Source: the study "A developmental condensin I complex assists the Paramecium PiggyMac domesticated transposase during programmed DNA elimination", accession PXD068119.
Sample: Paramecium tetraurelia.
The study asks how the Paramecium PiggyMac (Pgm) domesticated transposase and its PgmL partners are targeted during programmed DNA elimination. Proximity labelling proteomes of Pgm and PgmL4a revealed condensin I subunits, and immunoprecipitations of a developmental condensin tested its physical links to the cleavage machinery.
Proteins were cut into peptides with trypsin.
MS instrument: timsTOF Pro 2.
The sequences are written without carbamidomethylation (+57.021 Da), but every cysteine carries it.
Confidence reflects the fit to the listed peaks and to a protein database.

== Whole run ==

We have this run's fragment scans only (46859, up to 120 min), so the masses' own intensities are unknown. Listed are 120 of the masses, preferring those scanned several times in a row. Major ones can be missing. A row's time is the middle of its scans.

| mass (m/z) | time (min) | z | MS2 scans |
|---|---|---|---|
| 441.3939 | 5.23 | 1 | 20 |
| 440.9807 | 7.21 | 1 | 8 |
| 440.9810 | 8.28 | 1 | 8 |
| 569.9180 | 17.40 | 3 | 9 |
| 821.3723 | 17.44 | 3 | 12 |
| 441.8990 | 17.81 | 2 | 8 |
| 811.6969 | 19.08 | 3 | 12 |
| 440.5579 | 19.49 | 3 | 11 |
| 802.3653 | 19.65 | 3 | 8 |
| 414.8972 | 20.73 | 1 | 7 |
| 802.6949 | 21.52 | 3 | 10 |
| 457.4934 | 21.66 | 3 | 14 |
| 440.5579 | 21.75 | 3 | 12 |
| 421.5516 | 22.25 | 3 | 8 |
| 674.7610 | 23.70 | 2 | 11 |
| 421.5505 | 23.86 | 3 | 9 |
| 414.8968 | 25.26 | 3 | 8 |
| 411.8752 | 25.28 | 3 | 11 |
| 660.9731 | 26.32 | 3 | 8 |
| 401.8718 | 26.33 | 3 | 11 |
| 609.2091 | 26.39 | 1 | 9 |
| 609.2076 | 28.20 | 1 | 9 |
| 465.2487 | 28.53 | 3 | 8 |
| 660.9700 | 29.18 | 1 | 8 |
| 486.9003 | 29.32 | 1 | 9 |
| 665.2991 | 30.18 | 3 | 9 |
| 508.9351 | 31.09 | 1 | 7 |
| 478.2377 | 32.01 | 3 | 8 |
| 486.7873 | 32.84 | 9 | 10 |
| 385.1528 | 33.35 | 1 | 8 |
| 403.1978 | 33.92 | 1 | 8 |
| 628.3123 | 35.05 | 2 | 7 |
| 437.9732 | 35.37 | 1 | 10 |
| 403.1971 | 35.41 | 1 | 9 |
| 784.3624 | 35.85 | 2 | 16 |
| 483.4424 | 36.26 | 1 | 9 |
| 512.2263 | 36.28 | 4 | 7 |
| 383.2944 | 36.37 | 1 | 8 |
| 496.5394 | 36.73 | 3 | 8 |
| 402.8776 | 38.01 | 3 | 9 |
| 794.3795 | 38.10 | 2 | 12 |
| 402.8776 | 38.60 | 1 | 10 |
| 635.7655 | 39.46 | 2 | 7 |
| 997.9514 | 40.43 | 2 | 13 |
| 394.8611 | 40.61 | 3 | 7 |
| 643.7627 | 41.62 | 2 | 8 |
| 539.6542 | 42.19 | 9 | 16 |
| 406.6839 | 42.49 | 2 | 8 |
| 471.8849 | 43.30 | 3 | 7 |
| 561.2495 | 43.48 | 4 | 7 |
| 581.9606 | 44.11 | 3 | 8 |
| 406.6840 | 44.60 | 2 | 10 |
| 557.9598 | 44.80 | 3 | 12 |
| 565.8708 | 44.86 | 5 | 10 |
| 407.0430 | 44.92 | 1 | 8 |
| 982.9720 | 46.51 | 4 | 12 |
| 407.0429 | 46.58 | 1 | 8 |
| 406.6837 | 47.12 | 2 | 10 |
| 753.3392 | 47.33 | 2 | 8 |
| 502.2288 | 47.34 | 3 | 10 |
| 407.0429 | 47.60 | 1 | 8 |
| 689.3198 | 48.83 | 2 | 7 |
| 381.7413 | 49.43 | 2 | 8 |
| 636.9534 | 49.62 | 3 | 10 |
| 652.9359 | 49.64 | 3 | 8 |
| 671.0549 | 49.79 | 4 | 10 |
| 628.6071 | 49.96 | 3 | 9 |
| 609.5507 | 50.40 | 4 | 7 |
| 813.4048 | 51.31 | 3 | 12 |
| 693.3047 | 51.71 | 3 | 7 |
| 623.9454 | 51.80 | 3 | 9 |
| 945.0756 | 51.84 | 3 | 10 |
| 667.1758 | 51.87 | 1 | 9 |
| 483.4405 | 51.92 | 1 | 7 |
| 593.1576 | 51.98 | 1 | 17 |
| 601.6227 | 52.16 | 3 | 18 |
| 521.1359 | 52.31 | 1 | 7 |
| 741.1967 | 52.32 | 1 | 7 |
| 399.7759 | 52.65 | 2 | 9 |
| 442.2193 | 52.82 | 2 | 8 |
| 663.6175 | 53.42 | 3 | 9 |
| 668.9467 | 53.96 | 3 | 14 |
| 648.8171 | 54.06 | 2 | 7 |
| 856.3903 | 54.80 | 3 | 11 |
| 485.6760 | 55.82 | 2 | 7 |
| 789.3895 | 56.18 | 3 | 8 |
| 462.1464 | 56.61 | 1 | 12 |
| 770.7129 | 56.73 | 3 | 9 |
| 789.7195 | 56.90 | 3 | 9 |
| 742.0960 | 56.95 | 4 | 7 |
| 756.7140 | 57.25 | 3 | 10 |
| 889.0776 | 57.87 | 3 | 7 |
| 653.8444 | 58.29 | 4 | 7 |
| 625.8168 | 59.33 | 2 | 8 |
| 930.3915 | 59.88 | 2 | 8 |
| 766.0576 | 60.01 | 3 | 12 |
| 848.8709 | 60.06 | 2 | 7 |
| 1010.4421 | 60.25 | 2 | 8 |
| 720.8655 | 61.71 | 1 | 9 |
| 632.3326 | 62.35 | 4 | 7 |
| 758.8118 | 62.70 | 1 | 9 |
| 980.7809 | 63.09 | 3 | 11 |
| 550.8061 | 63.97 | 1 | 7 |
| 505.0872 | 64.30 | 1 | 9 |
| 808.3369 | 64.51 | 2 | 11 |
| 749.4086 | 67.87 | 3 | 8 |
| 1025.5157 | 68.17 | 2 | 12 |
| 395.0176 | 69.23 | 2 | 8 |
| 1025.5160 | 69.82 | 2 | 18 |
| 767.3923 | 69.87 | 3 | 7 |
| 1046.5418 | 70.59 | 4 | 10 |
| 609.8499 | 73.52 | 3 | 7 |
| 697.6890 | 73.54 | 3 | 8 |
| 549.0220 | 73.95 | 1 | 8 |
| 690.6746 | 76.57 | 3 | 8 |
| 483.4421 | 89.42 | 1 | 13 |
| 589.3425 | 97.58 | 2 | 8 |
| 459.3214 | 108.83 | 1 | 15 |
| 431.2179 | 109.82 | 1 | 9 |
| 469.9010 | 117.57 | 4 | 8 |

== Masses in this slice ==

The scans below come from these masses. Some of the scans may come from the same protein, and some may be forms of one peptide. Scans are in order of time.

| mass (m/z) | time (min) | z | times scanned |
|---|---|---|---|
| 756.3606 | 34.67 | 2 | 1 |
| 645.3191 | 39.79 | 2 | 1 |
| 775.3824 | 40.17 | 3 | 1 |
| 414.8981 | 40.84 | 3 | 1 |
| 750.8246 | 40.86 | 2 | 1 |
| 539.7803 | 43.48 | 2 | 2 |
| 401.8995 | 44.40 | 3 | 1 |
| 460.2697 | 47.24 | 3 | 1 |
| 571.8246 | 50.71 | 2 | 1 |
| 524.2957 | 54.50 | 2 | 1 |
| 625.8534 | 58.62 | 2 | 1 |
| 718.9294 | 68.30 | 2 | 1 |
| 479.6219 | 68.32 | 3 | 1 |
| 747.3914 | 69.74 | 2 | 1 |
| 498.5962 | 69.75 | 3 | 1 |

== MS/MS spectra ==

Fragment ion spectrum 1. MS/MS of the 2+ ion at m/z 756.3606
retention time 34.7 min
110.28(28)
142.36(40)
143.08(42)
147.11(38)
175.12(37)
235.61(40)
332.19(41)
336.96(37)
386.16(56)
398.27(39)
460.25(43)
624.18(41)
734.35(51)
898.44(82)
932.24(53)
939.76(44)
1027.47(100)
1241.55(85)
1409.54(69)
Best candidate: AAQDVEFQYQGQK [very high]
Source protein: Aconitate hydratase (GSPATT00010809001, A0CV24)
Interpreted peaks:
| m/z | ion |
|---|---|
| 898.44 | y7 |
| 386.16 | b4 |
| 460.25 | y4 |
| 143.08 | b2 |
| 332.19 | y3 |
| 147.11 | y1 |

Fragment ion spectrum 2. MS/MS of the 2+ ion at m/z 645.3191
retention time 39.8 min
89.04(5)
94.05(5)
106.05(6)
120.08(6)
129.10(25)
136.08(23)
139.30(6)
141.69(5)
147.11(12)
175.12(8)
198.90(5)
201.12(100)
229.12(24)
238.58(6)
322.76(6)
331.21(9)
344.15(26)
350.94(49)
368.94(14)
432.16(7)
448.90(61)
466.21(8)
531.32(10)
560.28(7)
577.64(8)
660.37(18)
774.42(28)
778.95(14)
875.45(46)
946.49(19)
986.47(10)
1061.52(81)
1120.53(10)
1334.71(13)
Best candidate: DIDATNESIGVR [very high]
Source protein: Rab_B70 protein (rab_B70, Q3SDH3)
Interpreted peaks:
| m/z | ion |
|---|---|
| 201.12 | a2 |
| 1061.52 | y10 |
| 875.45 | y8 |
| 774.42 | y7 |
| 344.15 | b3 |
| 229.12 | b2 |
| 946.49 | y9 |
| 660.37 | y6 |
| 531.32 | y5 |
| 331.21 | y3 |
| 175.12 | y1 |

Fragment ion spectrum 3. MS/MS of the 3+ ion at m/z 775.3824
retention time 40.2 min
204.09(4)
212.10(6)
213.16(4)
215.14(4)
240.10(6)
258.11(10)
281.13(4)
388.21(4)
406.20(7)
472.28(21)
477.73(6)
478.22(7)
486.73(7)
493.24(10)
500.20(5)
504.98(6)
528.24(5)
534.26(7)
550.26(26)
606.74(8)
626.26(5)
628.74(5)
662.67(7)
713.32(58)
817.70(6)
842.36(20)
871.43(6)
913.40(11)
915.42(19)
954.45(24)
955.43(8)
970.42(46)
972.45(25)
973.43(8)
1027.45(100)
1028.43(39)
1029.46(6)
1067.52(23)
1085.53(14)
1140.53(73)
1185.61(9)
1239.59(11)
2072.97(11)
Best candidate: YLHSNQQTIVIGGAEYGSGSSR [very high]
Source protein: Aconitate hydratase (GSPATT00010809001, A0CV24)
Interpreted peaks:
| m/z | ion |
|---|---|
| 1027.45 | y11 |
| 1140.53 | y12 |
| 713.32 | y7 |
| 970.42 | y10 |
| 550.26 | y6 |
| 972.45 | b8 |
| 954.45 | b8-H2O |
| 1067.52 | b9-H2O |
| 842.36 | y8 |
| 1085.53 | b9 |
| 913.40 | y9 |
| 1239.59 | y13 |
| 493.24 | y5 |
| 258.11 | internal GAE |
| 955.43 | b8-NH3 |
| 478.22 | b8-NH3++ |
| 486.73 | b8++ |
| 534.26 | b9-H2O++ |
| 406.20 | y4 |
| 477.73 | b8-H2O++ |
| 240.10 | internal GAE-H2O |
| 213.16 | internal IV |
| 215.14 | internal TI |

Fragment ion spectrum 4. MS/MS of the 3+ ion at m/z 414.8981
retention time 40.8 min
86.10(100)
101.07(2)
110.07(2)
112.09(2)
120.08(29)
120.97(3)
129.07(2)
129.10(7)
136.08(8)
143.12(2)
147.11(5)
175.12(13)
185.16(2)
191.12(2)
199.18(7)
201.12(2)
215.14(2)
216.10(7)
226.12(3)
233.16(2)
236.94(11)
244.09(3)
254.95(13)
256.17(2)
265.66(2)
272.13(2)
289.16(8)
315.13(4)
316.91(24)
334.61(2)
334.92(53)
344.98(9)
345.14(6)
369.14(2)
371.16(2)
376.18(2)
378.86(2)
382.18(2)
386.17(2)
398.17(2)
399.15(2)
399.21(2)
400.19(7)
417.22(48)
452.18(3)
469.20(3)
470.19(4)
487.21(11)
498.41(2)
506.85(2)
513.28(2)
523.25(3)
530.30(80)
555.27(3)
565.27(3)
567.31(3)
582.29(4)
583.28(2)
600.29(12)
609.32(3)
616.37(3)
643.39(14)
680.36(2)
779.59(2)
Best candidate: TNEAALIIQNR [very high]
Source protein: Uncharacterized protein (GSPATT00022425001, A0E1T7)
Interpreted peaks:
| m/z | ion |
|---|---|
| 86.10 | imm L/I |
| 530.30 | y4 |
| 417.22 | y3 |
| 643.39 | y5 |
| 175.12 | y1 |
| 600.29 | b6 |
| 487.21 | b5 |
| 289.16 | y2 |
| 216.10 | b2 |
| 400.19 | y3-NH3 |
| 345.14 | b3 |
| 315.13 | internal NEA |
| 582.29 | b6-H2O |
| 470.19 | b5-NH3 |
| 244.09 | internal NE |
| 469.20 | b5-H2O |
| 386.17 | internal NEAA |
| 583.28 | b6-NH3 |
| 256.17 | internal AAL |
| 272.13 | y2-NH3 |
| 101.07 | imm Q |
| 399.15 | b4-NH3 |
| 112.09 | imm R-NH3 |
| 513.28 | y4-NH3 |
| 398.17 | b4-H2O |
| 265.66 | y4++ |

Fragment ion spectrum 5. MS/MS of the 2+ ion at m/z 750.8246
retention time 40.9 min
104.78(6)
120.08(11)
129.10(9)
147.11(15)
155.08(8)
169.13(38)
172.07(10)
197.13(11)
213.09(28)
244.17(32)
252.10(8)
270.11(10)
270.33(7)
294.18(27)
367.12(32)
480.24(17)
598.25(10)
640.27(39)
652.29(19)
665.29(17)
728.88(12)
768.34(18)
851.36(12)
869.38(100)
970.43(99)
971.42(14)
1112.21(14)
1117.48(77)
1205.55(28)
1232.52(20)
Best candidate: NGPDFTTQCGEFK [very high]
Source protein: Calcium/calmodulin-binding membrane protein PCM4-related (PTMB.343, Q6BFM9)
Interpreted peaks:
| m/z | ion |
|---|---|
| 869.38 | y7 |
| 970.43 | y8 |
| 1117.48 | y9 |
| 640.27 | y5 |
| 367.12 | b4-NH3 |
| 213.09 | internal PD |
| 294.18 | y2 |
| 1232.52 | y10 |
| 768.34 | y6 |
| 665.29 | y11++ |
| 480.24 | y4 |
| 147.11 | y1 |
| 851.36 | y7-H2O |
| 120.08 | imm F |
| 172.07 | b2 |
| 270.11 | internal GPD |
| 129.10 | y1-H2O |
| 252.10 | b3-NH3 |
| 155.08 | internal GP |

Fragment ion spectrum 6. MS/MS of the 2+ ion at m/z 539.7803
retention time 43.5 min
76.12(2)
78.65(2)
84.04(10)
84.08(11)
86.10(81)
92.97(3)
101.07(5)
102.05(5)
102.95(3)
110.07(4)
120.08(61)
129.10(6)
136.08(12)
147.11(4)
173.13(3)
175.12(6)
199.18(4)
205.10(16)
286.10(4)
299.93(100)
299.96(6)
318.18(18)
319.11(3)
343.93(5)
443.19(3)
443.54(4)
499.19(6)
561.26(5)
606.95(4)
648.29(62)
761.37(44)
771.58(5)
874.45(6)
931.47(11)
Best candidate: FGLLSEQER [very high]
Source protein: Small ribosomal subunit protein uS4 (GSPATT00000232001, Q6BFU7)
Interpreted peaks:
| m/z | ion |
|---|---|
| 86.10 | imm L/I |
| 648.29 | y5 |
| 120.08 | imm F |
| 761.37 | y6 |
| 318.18 | b3 |
| 205.10 | b2 |
| 931.47 | y8 |
| 84.04 | imm E-H2O |
| 175.12 | y1 |
| 874.45 | y7 |
| 561.26 | y4 |
| 102.05 | imm E |
| 101.07 | imm Q |

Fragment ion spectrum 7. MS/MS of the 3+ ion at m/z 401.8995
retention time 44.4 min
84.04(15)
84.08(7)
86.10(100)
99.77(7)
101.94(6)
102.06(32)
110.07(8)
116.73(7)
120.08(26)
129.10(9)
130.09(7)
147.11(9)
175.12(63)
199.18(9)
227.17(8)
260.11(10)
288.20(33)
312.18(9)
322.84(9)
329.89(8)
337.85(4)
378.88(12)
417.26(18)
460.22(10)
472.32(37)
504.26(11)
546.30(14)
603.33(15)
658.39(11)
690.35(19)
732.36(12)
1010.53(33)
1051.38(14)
Best candidate: RLFEGEALIR [very high]
Source protein: Small ribosomal subunit protein uS4 (GSPATT00000232001, Q6BFU7)
Interpreted peaks:
| m/z | ion |
|---|---|
| 86.10 | imm L/I |
| 175.12 | y1 |
| 472.32 | y4 |
| 288.20 | y2 |
| 102.06 | imm E |
| 120.08 | imm F |
| 417.26 | b3 |
| 84.04 | imm E-H2O |
| 603.33 | b5 |
| 546.30 | b4 |
| 732.36 | b6 |
| 658.39 | y6 |
| 199.18 | internal LI-CO |
| 227.17 | internal LI |

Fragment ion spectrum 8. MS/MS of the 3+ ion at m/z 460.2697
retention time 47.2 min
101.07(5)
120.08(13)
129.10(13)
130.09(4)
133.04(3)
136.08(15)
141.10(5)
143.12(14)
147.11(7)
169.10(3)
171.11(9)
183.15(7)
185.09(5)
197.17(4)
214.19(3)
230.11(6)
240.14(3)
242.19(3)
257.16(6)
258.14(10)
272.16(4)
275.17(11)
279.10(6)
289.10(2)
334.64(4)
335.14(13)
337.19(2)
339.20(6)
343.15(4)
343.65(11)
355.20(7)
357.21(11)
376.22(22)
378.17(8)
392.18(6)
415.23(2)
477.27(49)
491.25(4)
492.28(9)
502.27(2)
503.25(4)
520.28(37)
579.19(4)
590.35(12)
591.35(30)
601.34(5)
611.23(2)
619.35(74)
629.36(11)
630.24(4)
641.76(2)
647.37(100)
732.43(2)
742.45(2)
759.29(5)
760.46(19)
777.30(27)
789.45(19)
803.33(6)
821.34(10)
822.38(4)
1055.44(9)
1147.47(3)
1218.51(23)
Best candidate: KLDYVLGLTTQK [very high]
Source protein: Small ribosomal subunit protein uS4 (GSPATT00000232001, Q6BFU7)
Interpreted peaks:
| m/z | ion |
|---|---|
| 647.37 | y6 |
| 619.35 | b5 |
| 477.27 | y4 |
| 520.28 | b4 |
| 591.35 | a5 |
| 376.22 | y3 |
| 760.46 | y7 |
| 789.45 | b7 |
| 136.08 | imm Y |
| 143.12 | internal LG-CO |
| 129.10 | y1-H2O |
| 590.35 | y5 |
| 275.17 | y2 |
| 629.36 | y6-H2O |
| 357.21 | b3 |
| 258.14 | y2-NH3 |
| 492.28 | a4 |
| 171.11 | internal LG |
| 378.17 | internal DYV |
| 147.11 | y1 |
| 339.20 | b3-H2O |
| 257.16 | y2-H2O |
| 392.18 | internal LDY |
| 230.11 | internal TQ |
| 279.10 | internal DY |
| 101.07 | imm Q |
| 601.34 | b5-H2O |
| 130.09 | y1-NH3 |
| 272.16 | internal GLT |
| 491.25 | internal LDYV |
| 503.25 | b4-NH3 |
| 214.19 | a2 |
| 242.19 | b2 |
| 732.43 | b6 |
| 742.45 | y7-H2O |
| 502.27 | b4-H2O |

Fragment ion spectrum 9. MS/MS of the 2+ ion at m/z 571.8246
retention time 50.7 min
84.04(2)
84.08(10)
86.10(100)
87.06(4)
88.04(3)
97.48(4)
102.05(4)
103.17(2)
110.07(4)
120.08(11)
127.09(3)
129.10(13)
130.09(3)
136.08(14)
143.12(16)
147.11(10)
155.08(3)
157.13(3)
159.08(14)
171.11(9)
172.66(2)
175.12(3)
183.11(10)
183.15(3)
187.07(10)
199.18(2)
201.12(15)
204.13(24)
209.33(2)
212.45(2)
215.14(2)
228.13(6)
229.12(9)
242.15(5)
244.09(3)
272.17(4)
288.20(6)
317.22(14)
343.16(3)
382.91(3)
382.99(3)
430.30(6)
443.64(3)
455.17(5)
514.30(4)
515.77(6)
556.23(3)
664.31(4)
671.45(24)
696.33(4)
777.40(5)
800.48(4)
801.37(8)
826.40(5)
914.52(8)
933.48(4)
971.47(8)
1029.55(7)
Best candidate: LDNELQIIGK [very high]
Source protein: Small ribosomal subunit protein uS4 (GSPATT00000232001, Q6BFU7)
Interpreted peaks:
| m/z | ion |
|---|---|
| 86.10 | imm L/I |
| 204.13 | y2 |
| 671.45 | y6 |
| 143.12 | internal IG-CO |
| 201.12 | a2 |
| 317.22 | y3 |
| 129.10 | y1-H2O |
| 84.08 | imm K-NH3 |
| 147.11 | y1 |
| 229.12 | b2 |
| 171.11 | internal IG |
| 914.52 | y8 |
| 1029.55 | y9 |
| 430.30 | y4 |
| 455.17 | b4-NH3 |
| 242.15 | internal LQ |
| 102.05 | imm E |
| 87.06 | imm N |
| 800.48 | y7 |
| 696.33 | b6-NH3 |
| 130.09 | y1-NH3 |
| 88.04 | imm D |
| 343.16 | b3 |
| 244.09 | internal NE |
| 84.04 | imm E-H2O |

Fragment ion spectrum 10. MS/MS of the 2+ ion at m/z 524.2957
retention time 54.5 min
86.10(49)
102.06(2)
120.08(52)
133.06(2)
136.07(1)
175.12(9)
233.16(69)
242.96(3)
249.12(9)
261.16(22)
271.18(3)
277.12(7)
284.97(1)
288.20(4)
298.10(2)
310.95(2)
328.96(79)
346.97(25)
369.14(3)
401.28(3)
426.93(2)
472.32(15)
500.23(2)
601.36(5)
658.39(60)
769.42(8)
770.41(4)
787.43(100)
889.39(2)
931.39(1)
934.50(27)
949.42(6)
Relative to scan 7, this peptide measures about 156.10 Da lighter. Shared peaks include scan 7's y1, y2, y4 and y6. Moved by the same mass: that scan's b3 to 261.16 (b2 here).
Best candidate: LFEGEALIR [very high]
Source protein: Small ribosomal subunit protein uS4 (GSPATT00000232001, Q6BFU7)
Interpreted peaks:
| m/z | ion |
|---|---|
| 787.43 | y7 |
| 233.16 | a2 |
| 658.39 | y6 |
| 120.08 | imm F |
| 86.10 | imm L/I |
| 934.50 | y8 |
| 261.16 | b2 |
| 472.32 | y4 |
| 175.12 | y1 |
| 249.12 | internal FE-CO |
| 769.42 | y7-H2O |
| 277.12 | internal FE |
| 601.36 | y5 |
| 288.20 | y2 |
| 401.28 | y3 |
| 271.18 | y2-NH3 |
| 102.06 | imm E |

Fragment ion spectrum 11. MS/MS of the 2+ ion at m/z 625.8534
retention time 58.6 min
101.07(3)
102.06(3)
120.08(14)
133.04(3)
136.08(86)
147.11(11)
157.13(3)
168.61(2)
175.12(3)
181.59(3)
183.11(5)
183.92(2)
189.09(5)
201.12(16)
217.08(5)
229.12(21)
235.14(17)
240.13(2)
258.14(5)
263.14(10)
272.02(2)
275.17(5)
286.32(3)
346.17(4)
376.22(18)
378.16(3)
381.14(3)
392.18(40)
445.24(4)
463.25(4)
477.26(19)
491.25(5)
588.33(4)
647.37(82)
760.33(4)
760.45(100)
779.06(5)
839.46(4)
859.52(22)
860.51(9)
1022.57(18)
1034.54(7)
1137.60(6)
Compared with scan 8, this peptide measures about 128.10 Da lighter. The peaks in common include scan 8's y1, y2, y3, y4, y6 and y7. Moved by the same mass: that scan's b3 to 229.12 (b2 here), b4 to 392.18 (b3 here), b5 to 491.25 (b4 here).
Best candidate: LDYVLGLTTQK [very high]
Source protein: Small ribosomal subunit protein uS4 (GSPATT00000232001, Q6BFU7)
Interpreted peaks:
| m/z | ion |
|---|---|
| 760.45 | y7 |
| 136.08 | imm Y |
| 647.37 | y6 |
| 392.18 | b3 |
| 859.52 | y8 |
| 229.12 | b2 |
| 477.26 | y4 |
| 376.22 | y3 |
| 235.14 | internal YV-CO |
| 201.12 | a2 |
| 147.11 | y1 |
| 263.14 | internal YV |
| 1137.60 | y10 |
| 491.25 | b4 |
| 275.17 | y2 |
| 258.14 | y2-NH3 |
| 378.16 | internal DYV |
| 101.07 | imm Q |

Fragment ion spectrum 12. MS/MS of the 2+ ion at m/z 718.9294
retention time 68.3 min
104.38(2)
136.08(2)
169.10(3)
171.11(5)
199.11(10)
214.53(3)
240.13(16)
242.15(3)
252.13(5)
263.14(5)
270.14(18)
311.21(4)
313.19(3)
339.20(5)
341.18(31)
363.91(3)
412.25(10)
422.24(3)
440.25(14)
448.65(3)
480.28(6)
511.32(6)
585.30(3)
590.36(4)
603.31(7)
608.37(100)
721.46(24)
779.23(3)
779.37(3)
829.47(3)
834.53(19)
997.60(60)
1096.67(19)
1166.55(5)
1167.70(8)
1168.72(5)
Best candidate: TPAAVYILPPGPLK [very high]
Source protein: Uncharacterized protein (GSPATT00022425001, A0E1T7)
Interpreted peaks:
| m/z | ion |
|---|---|
| 608.37 | y6 |
| 997.60 | y9 |
| 341.18 | b4 |
| 721.46 | y7 |
| 1096.67 | y10 |
| 834.53 | y8 |
| 270.14 | b3 |
| 240.13 | internal PAA |
| 440.25 | b5 |
| 412.25 | a5 |
| 199.11 | b2 |
| 1167.70 | y11 |
| 603.31 | b6 |
| 511.32 | y5 |
| 263.14 | internal VY |
| 252.13 | b3-H2O |
| 339.20 | internal PAAV |
| 171.11 | a2 |
| 422.24 | b5-H2O |
| 169.10 | internal PA |
| 242.15 | a3 |
| 829.47 | b8 |
| 585.30 | b6-H2O |
| 313.19 | a4 |
| 136.08 | imm Y |

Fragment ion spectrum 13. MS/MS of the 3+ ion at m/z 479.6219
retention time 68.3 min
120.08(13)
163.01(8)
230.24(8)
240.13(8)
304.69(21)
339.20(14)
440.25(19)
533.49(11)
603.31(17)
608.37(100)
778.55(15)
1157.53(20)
The same neutral mass as scan 12, at another charge and at about the same time. The peaks in common include scan 12's b5, b6 and y6.
Best candidate: TPAAVYILPPGPLK [low]
Source protein: Uncharacterized protein (GSPATT00022425001, A0E1T7), if the peptide is right
Interpreted peaks:
| m/z | ion |
|---|---|
| 608.37 | y6 |
| 304.69 | y6++ |
| 440.25 | b5 |
| 603.31 | b6 |
| 339.20 | internal PAAV |
| 240.13 | internal PAA |

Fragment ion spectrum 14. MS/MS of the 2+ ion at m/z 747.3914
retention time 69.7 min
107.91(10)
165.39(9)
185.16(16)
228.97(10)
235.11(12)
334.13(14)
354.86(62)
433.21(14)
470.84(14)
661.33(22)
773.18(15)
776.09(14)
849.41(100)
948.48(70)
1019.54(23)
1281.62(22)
Best candidate: LVDFAVTSPFGQGR [high]
Source protein: Small ribosomal subunit protein uS4 (GSPATT00000232001, Q6BFU7)
Interpreted peaks:
| m/z | ion |
|---|---|
| 849.41 | y8 |
| 948.48 | y9 |
| 1019.54 | y10 |
| 1281.62 | y12 |
| 661.33 | y6 |
| 185.16 | a2 |
| 334.13 | internal DFA |
| 433.21 | internal VDFA |

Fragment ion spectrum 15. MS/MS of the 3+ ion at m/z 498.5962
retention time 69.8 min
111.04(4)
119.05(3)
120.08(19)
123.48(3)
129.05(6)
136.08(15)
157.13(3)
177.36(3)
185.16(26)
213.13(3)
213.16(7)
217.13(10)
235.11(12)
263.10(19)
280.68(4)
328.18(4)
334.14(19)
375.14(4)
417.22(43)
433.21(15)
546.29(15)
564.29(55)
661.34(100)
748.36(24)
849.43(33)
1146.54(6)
Best candidate: LVDFAVTSPFGQGR [very high]
Source protein: Small ribosomal subunit protein uS4 (GSPATT00000232001, Q6BFU7)
Interpreted peaks:
| m/z | ion |
|---|---|
| 661.34 | y6 |
| 564.29 | y5 |
| 417.22 | y4 |
| 849.43 | y8 |
| 185.16 | a2 |
| 748.36 | y7 |
| 334.14 | internal DFA |
| 263.10 | internal DF |
| 120.08 | imm F |
| 546.29 | b5 |
| 433.21 | internal VDFA |
| 235.11 | internal DF-CO |
| 213.16 | b2 |
| 328.18 | b3 |

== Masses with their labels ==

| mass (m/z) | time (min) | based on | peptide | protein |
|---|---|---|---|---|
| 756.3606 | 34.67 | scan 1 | AAQDVEFQYQGQK | Aconitate hydratase (A0CV24) |
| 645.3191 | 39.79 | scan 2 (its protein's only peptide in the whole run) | DIDATNESIGVR | Rab_B70 protein (Q3SDH3) (rests on one peptide) |
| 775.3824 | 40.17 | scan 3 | YLHSNQQTIVIGGAEYGSGSSR | Aconitate hydratase (A0CV24) |
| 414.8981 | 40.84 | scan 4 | TNEAALIIQNR | Uncharacterized protein (A0E1T7) |
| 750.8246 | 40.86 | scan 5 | NGPDFTTQCGEFK | PTMB.343 |
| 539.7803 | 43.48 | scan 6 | FGLLSEQER | Small ribosomal subunit protein uS4 (Q6BFU7) |
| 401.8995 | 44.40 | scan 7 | RLFEGEALIR | Small ribosomal subunit protein uS4 (Q6BFU7) |
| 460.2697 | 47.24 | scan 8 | KLDYVLGLTTQK | Small ribosomal subunit protein uS4 (Q6BFU7) |
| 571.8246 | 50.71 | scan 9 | LDNELQIIGK | Small ribosomal subunit protein uS4 (Q6BFU7) |
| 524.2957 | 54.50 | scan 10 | LFEGEALIR | Small ribosomal subunit protein uS4 (Q6BFU7) |
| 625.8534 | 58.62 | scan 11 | LDYVLGLTTQK | Small ribosomal subunit protein uS4 (Q6BFU7) |
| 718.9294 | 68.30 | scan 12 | TPAAVYILPPGPLK | Uncharacterized protein (A0E1T7) |
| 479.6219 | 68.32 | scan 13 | TPAAVYILPPGPLK (uncertain) | Uncharacterized protein (A0E1T7), if the peptide is right |
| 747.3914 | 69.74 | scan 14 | LVDFAVTSPFGQGR | Small ribosomal subunit protein uS4 (Q6BFU7) |
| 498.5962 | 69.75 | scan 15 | LVDFAVTSPFGQGR | Small ribosomal subunit protein uS4 (Q6BFU7) |

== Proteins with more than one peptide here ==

- Scans 1 and 3: 2 peptides of Aconitate hydratase (GSPATT00010809001, A0CV24). These scans cover residues 393-405 and 743-764 of its 878 residues.
- Scans 4 and 12: 2 peptides of Uncharacterized protein (GSPATT00022425001, A0E1T7). These scans cover residues 52-76 of its 156 residues. Scan 13 may belong here too.
- Scans 6, 7, 8, 9, 10, 11, 14 and 15: 7 peptides of Small ribosomal subunit protein uS4 (GSPATT00000232001, Q6BFU7). These scans cover residues 24-33, 69-78, 83-103 and 155-168 of its 186 residues.